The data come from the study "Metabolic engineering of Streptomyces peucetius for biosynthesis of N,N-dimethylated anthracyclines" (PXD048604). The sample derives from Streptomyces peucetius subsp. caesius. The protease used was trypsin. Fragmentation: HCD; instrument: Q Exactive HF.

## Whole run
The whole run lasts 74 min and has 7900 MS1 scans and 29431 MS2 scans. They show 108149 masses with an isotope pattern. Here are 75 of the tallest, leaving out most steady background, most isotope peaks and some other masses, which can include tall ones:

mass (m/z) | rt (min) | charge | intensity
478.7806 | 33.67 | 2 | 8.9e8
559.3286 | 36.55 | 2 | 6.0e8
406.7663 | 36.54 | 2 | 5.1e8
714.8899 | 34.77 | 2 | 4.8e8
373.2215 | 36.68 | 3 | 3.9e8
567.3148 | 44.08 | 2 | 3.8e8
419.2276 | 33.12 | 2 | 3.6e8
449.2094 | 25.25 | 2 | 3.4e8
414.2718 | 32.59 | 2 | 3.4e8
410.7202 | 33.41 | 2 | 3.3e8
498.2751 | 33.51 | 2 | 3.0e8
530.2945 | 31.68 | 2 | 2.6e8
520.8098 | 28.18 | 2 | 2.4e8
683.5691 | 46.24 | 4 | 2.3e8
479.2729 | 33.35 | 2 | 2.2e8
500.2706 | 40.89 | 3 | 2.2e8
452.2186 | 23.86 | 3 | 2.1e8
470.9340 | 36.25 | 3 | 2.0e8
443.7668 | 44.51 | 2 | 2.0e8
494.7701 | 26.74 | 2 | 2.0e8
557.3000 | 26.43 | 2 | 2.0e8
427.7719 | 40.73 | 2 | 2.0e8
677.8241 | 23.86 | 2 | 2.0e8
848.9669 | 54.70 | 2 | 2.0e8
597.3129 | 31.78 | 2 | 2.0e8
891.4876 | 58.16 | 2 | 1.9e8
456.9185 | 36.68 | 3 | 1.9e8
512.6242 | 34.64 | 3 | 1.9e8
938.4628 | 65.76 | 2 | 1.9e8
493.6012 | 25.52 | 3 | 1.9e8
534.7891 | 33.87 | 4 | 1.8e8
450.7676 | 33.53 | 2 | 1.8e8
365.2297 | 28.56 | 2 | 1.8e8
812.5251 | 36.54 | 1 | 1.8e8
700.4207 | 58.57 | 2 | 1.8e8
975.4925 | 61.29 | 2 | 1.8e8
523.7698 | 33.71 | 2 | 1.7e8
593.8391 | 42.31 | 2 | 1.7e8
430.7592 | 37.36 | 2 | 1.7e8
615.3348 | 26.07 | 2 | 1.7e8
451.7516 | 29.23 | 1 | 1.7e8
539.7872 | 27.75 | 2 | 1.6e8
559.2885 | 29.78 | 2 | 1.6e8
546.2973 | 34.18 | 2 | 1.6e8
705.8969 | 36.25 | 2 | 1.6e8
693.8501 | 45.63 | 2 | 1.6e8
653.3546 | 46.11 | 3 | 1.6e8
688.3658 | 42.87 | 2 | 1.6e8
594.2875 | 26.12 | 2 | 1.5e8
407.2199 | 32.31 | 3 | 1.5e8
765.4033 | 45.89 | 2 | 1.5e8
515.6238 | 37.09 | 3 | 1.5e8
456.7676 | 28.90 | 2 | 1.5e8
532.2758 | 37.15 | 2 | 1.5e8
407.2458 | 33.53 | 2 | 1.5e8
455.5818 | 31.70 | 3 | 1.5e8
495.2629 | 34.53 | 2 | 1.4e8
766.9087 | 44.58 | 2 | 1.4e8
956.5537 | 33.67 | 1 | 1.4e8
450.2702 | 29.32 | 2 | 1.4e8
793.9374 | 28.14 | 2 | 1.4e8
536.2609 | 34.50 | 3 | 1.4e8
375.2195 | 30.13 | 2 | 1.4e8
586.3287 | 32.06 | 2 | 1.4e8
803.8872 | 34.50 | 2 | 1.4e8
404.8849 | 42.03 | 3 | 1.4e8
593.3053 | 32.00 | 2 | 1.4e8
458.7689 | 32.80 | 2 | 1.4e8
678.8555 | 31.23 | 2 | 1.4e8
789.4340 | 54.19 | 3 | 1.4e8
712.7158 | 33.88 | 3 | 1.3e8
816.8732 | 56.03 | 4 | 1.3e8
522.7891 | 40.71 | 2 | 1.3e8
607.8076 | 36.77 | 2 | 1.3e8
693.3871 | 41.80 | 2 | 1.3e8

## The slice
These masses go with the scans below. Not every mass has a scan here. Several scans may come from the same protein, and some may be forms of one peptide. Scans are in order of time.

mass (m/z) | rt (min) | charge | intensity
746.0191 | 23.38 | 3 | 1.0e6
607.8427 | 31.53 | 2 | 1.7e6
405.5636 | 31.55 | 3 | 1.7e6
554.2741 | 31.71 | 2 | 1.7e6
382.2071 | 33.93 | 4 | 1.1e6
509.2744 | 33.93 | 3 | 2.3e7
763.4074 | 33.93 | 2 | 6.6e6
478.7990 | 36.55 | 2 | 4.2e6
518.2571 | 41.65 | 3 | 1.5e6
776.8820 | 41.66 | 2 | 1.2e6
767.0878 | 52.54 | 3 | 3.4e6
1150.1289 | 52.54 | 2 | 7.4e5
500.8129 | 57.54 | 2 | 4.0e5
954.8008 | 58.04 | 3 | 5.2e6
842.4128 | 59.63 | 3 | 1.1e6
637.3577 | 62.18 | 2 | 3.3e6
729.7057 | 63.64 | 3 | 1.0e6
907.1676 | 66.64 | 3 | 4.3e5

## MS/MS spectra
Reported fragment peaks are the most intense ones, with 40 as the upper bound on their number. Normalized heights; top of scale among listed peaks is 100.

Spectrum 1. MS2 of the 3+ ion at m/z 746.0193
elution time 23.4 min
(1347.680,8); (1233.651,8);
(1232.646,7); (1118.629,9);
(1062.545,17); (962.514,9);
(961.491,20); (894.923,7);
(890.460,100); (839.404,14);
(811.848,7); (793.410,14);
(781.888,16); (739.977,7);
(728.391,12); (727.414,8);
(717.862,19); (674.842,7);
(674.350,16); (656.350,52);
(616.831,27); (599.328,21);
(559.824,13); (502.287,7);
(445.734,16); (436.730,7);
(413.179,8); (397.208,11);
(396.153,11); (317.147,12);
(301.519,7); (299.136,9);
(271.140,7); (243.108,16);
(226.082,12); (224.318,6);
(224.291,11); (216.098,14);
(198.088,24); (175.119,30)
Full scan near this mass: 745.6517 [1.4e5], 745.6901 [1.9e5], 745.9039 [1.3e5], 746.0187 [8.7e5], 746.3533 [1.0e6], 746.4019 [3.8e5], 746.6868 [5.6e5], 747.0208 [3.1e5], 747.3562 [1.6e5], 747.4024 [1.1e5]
Explained peaks:
y1	175.119
y5	599.328
y6	656.350
y7	793.410
y7++	397.208
y8	890.460
y8++	445.734
y9	961.491
y10	1062.545
y12	1232.646
y12++	616.831
y13	1347.680
y13++	674.350
y14++	717.862
y16++	781.888
y17++	839.404
b3	216.098
b4	317.147
y18-NH3++	894.923
b3-H2O	198.088
b4-H2O	299.136
b5-H2O	413.179
int. NQ	243.108
y12 isotope	1233.651
Sequence: GSATNQDGASN[Deamidated]GLTAPHGPAQQR (confident)
Source protein: Polyketide synthase (C4TAQ7)

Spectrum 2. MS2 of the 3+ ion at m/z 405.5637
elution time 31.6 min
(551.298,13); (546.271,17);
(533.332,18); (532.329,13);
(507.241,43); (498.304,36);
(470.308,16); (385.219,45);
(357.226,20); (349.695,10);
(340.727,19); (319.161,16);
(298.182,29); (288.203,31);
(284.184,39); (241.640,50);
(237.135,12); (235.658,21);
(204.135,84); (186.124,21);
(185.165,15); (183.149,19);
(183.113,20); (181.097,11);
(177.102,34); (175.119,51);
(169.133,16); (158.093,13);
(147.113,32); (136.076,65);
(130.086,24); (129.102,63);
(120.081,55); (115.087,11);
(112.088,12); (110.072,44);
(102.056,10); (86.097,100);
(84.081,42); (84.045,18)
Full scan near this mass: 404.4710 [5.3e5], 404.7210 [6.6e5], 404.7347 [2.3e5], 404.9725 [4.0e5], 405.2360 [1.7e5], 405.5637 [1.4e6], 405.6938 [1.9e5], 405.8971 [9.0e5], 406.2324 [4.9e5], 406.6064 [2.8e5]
Explained peaks:
y1	147.113
y2	204.135
y3	319.161
y5	507.241
y10++	551.298
b3	385.219
b4	498.304
b5++	298.182
y1-H2O	129.102
y1-NH3	130.086
y2-H2O	186.124
a3	357.226
a4	470.308
immonium K-NH3	84.081
immonium L/I	86.097
immonium R-NH3	112.088
Sequence: LDRIPLTSN[Deamidated]GK (confident)

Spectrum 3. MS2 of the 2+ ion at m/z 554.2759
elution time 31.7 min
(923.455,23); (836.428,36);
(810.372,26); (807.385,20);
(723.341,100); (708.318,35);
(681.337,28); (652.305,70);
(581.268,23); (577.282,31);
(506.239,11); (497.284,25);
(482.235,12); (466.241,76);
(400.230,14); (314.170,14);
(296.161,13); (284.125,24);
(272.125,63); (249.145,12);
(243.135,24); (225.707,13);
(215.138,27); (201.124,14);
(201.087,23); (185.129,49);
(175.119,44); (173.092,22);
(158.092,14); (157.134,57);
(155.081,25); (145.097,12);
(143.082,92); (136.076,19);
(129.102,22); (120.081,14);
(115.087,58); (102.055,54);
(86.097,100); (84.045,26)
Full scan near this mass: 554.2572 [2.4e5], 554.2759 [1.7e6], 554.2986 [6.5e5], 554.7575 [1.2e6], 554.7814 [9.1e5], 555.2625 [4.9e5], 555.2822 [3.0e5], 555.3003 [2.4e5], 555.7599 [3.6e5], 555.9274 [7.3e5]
Explained peaks:
y1	175.119
y4	466.241
y5	581.268
y6	652.305
y7	723.341
y8	836.428
b2	143.082
b3	272.125
y1-NH3	158.092
a2	115.087
int. LA-CO	157.134
int. AE-CO	173.092
int. LA	185.129
int. AE	201.087
int. EL-CO	215.138
int. EL	243.135
int. AEL-H2O	296.161
int. AEL	314.170
immonium E-H2O	84.045
immonium L/I	86.097
immonium E	102.055
immonium F	120.081
Sequence: AAELAADSGFR (confident)

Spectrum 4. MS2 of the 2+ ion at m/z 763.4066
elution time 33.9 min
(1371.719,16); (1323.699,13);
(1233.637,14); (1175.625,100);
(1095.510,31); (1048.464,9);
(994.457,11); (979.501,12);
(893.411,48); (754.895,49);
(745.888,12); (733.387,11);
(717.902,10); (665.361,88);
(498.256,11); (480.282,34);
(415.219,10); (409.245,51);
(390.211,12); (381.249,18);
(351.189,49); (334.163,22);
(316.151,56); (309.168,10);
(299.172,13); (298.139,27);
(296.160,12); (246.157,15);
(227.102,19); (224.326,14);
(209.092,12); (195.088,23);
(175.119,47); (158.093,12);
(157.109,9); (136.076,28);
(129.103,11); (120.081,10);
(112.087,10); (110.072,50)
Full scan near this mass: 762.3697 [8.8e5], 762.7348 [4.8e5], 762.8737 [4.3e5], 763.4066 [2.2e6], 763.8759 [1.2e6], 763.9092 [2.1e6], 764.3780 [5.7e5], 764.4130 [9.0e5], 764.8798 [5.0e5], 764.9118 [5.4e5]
Explained peaks:
y1	175.119
y8	979.501
y10	1175.625
b2	195.088
b3	351.189
y1-H2O	157.109
y1-NH3	158.093
y12-NH3	1371.719
b3-NH3	334.163
p-NH3++	754.895
immonium H	110.072
immonium R-NH3	112.087
immonium Y	136.076
Sequence: HGRPVGPYLTC[Carbamidomethyl]LR (fairly confident)
Source protein: PadR family transcriptional regulator (OGH68_01325, A0ABY6I3A6)

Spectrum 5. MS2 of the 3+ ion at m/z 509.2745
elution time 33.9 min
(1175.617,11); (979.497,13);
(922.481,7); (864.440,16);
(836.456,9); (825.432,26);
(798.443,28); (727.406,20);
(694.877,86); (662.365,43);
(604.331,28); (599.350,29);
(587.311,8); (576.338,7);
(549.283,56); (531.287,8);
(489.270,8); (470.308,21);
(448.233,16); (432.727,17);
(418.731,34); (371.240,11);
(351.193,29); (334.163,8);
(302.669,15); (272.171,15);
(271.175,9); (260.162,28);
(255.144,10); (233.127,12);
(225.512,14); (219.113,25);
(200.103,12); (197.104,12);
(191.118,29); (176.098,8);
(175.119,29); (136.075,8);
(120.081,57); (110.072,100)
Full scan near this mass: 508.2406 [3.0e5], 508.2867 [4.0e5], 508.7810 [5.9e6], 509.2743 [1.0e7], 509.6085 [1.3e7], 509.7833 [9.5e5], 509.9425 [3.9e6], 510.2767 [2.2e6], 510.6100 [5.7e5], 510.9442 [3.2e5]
Same neutral mass as scan 4, in a different charge state and at about the same time. Shared peaks include scan 4's b3, y1, y8 and y10.
Explained peaks:
y1	175.119
y4	549.283
y5	662.365
y6	825.432
y7	922.481
y8	979.497
y10	1175.617
y12++	694.877
b3	351.193
b3++	176.098
b6	604.331
b6++	302.669
b8	864.440
b8++	432.727
b9++	489.270
y2-NH3	271.175
b3-NH3	334.163
b6-NH3	587.311
b10-NH3++	531.287
a6	576.338
a8	836.456
immonium H	110.072
immonium Y	136.075
Sequence: HGRPVGPYLTC[Carbamidomethyl]LR (confident)
Source protein: PadR family transcriptional regulator (OGH68_01325, A0ABY6I3A6)
Further peaks fit a co-eluting peptide: FAAQEVVPR/2 at m/z 508.78, with b2 219.113, y2 272.171, y3 371.240, y4 470.308, y5 599.350, y6 727.406, y7 798.443

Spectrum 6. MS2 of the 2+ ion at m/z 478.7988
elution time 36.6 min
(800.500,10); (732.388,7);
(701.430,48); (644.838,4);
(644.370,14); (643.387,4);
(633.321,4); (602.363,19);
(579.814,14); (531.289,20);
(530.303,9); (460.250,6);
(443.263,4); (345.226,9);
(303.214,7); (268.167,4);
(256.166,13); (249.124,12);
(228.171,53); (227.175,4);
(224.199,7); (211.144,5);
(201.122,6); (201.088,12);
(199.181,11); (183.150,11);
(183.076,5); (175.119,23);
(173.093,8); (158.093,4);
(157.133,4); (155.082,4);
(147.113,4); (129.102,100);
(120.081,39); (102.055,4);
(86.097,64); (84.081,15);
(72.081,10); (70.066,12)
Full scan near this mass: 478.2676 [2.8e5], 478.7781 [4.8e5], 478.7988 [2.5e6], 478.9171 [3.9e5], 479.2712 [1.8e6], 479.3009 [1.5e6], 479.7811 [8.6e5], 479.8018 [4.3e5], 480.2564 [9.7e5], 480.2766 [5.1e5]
Explained peaks:
y1	175.119
y4	531.289
y5	644.370
y1-NH3	158.093
a2	157.133
immonium K-NH3	84.081
immonium L/I	86.097
Sequence: IAKLQIDR (leaning)

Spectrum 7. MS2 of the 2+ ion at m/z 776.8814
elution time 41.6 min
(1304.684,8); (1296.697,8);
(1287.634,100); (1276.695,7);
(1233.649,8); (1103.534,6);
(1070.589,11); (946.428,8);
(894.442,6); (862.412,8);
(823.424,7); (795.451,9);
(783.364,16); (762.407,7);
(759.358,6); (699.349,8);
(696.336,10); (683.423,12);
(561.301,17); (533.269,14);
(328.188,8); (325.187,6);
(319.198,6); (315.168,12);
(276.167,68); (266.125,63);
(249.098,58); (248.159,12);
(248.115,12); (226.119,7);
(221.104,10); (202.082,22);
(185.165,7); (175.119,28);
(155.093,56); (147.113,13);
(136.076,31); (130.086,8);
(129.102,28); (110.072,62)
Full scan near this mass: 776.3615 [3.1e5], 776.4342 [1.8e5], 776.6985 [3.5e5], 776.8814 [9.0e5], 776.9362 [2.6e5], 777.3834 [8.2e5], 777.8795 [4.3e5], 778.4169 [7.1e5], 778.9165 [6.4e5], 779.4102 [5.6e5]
Explained peaks:
y1	175.119
y2	276.167
y5	561.301
y7	862.412
y11	1287.634
b2	266.125
y12-H2O++	699.349
b2-H2O	248.115
b2-NH3	249.098
int. QP	226.119
immonium H	110.072
Sequence: HQPSLQWDLGDTR (confident)
Source protein: L-threonylcarbamoyladenylate synthase (OGH68_25020, A0ABY6IBM8)

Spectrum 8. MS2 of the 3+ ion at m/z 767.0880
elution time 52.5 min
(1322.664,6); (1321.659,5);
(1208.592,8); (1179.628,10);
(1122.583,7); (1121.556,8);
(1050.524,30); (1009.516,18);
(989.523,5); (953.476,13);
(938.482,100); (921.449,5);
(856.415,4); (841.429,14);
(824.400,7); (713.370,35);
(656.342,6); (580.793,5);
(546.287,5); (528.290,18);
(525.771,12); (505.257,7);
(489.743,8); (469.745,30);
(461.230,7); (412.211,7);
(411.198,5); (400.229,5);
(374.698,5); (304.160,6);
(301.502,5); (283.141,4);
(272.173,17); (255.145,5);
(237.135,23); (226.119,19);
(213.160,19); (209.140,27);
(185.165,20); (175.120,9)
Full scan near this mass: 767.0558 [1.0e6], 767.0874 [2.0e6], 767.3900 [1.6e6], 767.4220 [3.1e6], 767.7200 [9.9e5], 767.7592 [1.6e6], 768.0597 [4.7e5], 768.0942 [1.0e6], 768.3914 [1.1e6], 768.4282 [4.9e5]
Explained peaks:
y1	175.120
y2	272.173
y3	400.229
y5	528.290
y6	656.342
y7	713.370
y8	841.429
y9	938.482
y9++	469.745
y10	1009.516
y10++	505.257
y12	1179.628
b2	213.160
y2-NH3	255.145
y8-NH3	824.400
y9-NH3	921.449
y9-NH3++	461.230
b9-H2O	989.523
a2	185.165
int. PQ	226.119
int. PQG	283.141
int. PQGQ	411.198
Sequence: LVLSQYTTTLGIAPQGQGAQPR (confident)

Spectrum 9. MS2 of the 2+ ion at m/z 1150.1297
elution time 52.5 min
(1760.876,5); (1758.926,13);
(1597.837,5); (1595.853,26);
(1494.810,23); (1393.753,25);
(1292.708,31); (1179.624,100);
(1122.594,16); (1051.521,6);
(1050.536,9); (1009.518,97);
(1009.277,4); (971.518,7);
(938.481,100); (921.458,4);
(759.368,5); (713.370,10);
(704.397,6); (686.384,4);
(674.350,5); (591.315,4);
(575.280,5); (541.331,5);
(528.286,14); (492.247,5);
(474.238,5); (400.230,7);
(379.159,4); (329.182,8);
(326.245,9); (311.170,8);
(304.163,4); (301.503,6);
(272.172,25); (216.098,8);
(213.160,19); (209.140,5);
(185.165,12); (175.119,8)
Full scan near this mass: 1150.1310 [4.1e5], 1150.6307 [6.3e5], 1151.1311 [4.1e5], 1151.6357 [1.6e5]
The same neutral mass as scan 8, at another charge and at about the same time. Shared peaks include scan 8's y1, y2, y3, y5, y7, y9, y10 and y12.
Explained peaks:
y1	175.119
y2	272.172
y3	400.230
y5	528.286
y7	713.370
y9	938.481
y10	1009.518
y11	1122.594
y12	1179.624
y13	1292.708
y14	1393.753
y15	1494.810
y16	1595.853
y17	1758.926
b2	213.160
b3	326.245
b5	541.331
b6	704.397
y9-NH3	921.458
b6-H2O	686.384
a2	185.165
int. SQ	216.098
int. LSQ-H2O	311.170
int. LSQ	329.182
int. SQY	379.159
int. LSQY	492.247
Sequence: LVLSQYTTTLGIAPQGQGAQPR (confident)

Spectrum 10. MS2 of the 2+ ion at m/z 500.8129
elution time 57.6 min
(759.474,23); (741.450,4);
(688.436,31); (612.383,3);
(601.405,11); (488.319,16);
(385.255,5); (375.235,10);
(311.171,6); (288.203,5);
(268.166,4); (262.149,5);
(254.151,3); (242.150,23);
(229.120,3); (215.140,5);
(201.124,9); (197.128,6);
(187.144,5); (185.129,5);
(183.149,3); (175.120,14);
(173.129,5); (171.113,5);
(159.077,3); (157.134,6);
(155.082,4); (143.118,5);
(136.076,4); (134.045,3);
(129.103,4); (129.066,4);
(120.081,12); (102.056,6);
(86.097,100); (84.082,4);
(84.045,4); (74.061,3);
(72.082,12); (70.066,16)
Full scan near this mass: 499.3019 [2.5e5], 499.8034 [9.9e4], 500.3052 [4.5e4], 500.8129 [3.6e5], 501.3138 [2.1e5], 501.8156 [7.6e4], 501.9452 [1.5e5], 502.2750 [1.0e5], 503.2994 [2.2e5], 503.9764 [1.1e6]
Explained peaks:
y1	175.120
y2	262.149
y3	375.235
y4	488.319
y5	601.405
y6	688.436
y7	759.474
b2	129.066
b3	242.150
int. GL-CO	143.118
int. LA-CO	157.134
int. AS	159.077
int. GL	171.113
int. SL-CO	173.129
int. LA	185.129
int. SL	201.124
immonium L/I	86.097
Sequence: AGLASLLLSR (confident)
Source protein: ATP-binding cassette domain-containing protein (OGH68_32740, A0ABY6IG73)

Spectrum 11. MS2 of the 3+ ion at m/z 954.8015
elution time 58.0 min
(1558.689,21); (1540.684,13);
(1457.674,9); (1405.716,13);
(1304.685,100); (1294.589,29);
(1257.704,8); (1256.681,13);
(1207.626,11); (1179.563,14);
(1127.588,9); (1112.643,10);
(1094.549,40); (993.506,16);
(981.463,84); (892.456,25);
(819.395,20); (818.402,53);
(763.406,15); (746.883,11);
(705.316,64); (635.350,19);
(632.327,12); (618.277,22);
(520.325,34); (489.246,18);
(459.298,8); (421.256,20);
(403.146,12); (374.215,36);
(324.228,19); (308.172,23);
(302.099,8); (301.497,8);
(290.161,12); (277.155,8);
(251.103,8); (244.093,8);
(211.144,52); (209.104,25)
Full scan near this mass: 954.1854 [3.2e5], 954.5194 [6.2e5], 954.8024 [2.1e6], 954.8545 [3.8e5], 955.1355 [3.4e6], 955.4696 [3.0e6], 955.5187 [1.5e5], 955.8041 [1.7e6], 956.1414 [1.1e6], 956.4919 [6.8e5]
Explained peaks:
y3	374.215
y4	489.246
y5	618.277
y6	705.316
y7	818.402
y8	981.463
y9	1094.549
y10	1207.626
y11	1304.685
y12	1405.716
b2	209.104
b3	308.172
b4	421.256
b5	520.325
b6	635.350
b7	763.406
b8	892.456
b9	993.506
b11	1179.563
b12	1294.589
b14	1558.689
b3-H2O	290.161
b14-H2O	1540.684
int. PL	211.144
int. DQ	244.093
int. LY	277.155
int. GED	302.099
int. PLL	324.228
int. TGED	403.146
Sequence: HAVLVDQETGEDYTPLLYLSEDQAR (confident)

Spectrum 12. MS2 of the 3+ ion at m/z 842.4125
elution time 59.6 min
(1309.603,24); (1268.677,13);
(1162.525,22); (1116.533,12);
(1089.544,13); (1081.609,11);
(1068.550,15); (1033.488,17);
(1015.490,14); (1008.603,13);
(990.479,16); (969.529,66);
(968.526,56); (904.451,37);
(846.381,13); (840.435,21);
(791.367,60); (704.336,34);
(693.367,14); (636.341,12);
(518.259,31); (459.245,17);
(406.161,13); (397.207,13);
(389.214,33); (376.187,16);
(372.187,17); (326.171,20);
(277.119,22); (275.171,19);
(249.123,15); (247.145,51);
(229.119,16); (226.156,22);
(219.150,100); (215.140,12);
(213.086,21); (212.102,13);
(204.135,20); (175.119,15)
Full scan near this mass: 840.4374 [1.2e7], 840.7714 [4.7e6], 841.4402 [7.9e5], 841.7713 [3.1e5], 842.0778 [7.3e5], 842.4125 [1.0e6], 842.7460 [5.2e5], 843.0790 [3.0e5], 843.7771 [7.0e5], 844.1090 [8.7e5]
Explained peaks:
y2	204.135
y3	275.171
y4	389.214
y5	518.259
y6	704.336
y7	791.367
y8	904.451
y9	1033.488
y10	1162.525
y11	1309.603
b2	247.145
b3	376.187
b10	1068.550
y4-NH3	372.187
y9-H2O	1015.490
b19-H2O++	1116.533
a2	219.150
int. PN	212.102
int. PK	226.156
int. VE	229.119
int. FE-CO	249.123
int. FE	277.119
int. VEP	326.171
int. FEE	406.161
Sequence: FVEPKPNAQGFFEELSWENAGK at M+1 (confident)

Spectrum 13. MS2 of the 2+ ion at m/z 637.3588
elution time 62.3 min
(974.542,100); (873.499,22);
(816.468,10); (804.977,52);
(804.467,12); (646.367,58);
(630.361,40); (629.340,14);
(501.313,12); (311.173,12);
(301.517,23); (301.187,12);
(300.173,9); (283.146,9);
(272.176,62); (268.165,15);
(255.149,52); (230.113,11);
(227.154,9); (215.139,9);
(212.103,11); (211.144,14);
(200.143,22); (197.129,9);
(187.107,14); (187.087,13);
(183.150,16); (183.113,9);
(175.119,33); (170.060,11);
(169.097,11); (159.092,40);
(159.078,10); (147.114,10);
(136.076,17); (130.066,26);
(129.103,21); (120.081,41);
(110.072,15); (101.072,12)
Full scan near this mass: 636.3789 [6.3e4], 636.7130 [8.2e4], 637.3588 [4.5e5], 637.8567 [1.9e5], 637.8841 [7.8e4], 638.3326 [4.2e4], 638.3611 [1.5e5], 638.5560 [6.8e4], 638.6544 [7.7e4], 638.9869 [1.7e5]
Explained peaks:
y1	175.119
y5	646.367
y7	816.468
y8	873.499
y9	974.542
b2	300.173
y5-NH3	629.340
a2	272.176
int. TG	159.078
int. VP	197.129
int. PN	212.103
int. LT	215.139
int. TGA	230.113
int. AVP	268.165
int. VPN	311.173
immonium F	120.081
immonium W	159.092
Sequence: WLTGAVPNFLR (confident)

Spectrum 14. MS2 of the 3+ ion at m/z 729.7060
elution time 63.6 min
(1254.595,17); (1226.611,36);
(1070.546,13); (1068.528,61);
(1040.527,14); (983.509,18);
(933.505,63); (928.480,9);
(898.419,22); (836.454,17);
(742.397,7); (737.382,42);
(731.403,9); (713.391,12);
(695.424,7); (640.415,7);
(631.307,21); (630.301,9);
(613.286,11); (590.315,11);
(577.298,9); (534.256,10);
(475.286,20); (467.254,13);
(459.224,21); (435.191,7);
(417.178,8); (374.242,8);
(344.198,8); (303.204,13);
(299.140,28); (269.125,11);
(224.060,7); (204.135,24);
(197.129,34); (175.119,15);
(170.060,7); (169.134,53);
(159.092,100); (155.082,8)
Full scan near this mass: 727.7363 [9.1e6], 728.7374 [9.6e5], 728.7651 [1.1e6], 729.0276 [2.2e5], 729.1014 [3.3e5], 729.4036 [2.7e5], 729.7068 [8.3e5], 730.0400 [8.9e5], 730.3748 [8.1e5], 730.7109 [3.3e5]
Explained peaks:
y2	204.135
y3	303.204
y4	374.242
y5	475.286
y6	590.315
y7	737.382
y8	836.454
y9	933.505
y9++	467.254
b4	630.301
b7	898.419
b9	1068.528
b10	1254.595
b4-NH3	613.286
a2	299.140
a9	1040.527
a10	1226.611
int. PG	155.082
int. PV-CO	169.134
int. PV	197.129
int. PGN	269.125
int. PVF	344.198
int. FDTA	435.191
int. PVFD	459.224
int. PVFDTA	631.307
immonium W	159.092
Sequence: YYFRPGNIGWPVFDTAVGK (confident)

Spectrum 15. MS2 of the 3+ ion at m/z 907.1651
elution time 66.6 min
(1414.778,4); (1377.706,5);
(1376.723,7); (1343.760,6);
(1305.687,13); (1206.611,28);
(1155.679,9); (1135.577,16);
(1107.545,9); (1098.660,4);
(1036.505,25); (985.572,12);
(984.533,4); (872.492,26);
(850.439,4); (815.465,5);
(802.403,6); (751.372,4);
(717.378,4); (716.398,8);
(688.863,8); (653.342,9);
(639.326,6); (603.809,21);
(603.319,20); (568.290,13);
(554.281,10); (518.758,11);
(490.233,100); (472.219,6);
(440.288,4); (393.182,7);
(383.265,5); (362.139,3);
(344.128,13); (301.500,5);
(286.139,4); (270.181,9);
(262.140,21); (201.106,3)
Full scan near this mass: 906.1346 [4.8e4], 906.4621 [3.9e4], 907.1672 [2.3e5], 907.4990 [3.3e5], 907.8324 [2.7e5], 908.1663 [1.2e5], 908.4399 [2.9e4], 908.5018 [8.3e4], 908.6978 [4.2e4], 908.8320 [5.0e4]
Explained peaks:
y2	262.140
y3	393.182
y4	490.233
y5	603.319
y6	716.398
y7	815.465
y8	872.492
y9	985.572
y10	1098.660
y11	1155.679
y13	1343.760
b3	286.139
b9	850.439
b11	1036.505
b11++	518.758
b12	1135.577
b12++	568.290
b13	1206.611
b13++	603.809
b14	1305.687
b14++	653.342
b15	1376.723
b15++	688.863
y4-H2O	472.219
b18-H2O++	802.403
int. VLG	270.181
int. PMD	344.128
int. LIGV	383.265
Sequence: VADVLGHSAGEVAVASTGLIGVLLPMDK (confident)

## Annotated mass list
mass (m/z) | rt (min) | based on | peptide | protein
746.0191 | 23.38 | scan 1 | GSATNQDGASN[Deamidated]GLTAPHGPAQQR | Polyketide synthase (C4TAQ7)
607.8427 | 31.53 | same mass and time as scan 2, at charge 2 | LDRIPLTSN[Deamidated]GK | -
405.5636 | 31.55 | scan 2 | LDRIPLTSN[Deamidated]GK | -
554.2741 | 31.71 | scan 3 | AAELAADSGFR | -
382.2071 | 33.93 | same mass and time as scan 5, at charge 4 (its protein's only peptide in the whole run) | HGRPVGPYLTC[Carbamidomethyl]LR | PadR family transcriptional regulator (A0ABY6I3A6) (rests on one peptide)
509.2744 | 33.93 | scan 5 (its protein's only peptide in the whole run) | HGRPVGPYLTC[Carbamidomethyl]LR | PadR family transcriptional regulator (A0ABY6I3A6) (rests on one peptide)
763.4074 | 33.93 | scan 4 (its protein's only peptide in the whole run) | HGRPVGPYLTC[Carbamidomethyl]LR | PadR family transcriptional regulator (A0ABY6I3A6) (rests on one peptide)
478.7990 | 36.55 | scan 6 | IAKLQIDR (uncertain) | -
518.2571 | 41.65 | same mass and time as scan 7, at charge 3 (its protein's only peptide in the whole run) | HQPSLQWDLGDTR | L-threonylcarbamoyladenylate synthase (A0ABY6IBM8) (rests on one peptide)
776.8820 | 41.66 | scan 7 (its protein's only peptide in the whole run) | HQPSLQWDLGDTR | L-threonylcarbamoyladenylate synthase (A0ABY6IBM8) (rests on one peptide)
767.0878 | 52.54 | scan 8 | LVLSQYTTTLGIAPQGQGAQPR | -
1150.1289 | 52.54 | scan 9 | LVLSQYTTTLGIAPQGQGAQPR | -
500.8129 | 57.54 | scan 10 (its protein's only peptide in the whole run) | AGLASLLLSR | ATP-binding cassette domain-containing protein (A0ABY6IG73) (rests on one peptide)
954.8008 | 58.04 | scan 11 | HAVLVDQETGEDYTPLLYLSEDQAR | -
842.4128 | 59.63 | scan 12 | FVEPKPNAQGFFEELSWENAGK at M+1 | -
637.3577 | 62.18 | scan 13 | WLTGAVPNFLR | -
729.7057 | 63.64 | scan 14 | YYFRPGNIGWPVFDTAVGK | -
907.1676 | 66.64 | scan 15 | VADVLGHSAGEVAVASTGLIGVLLPMDK | -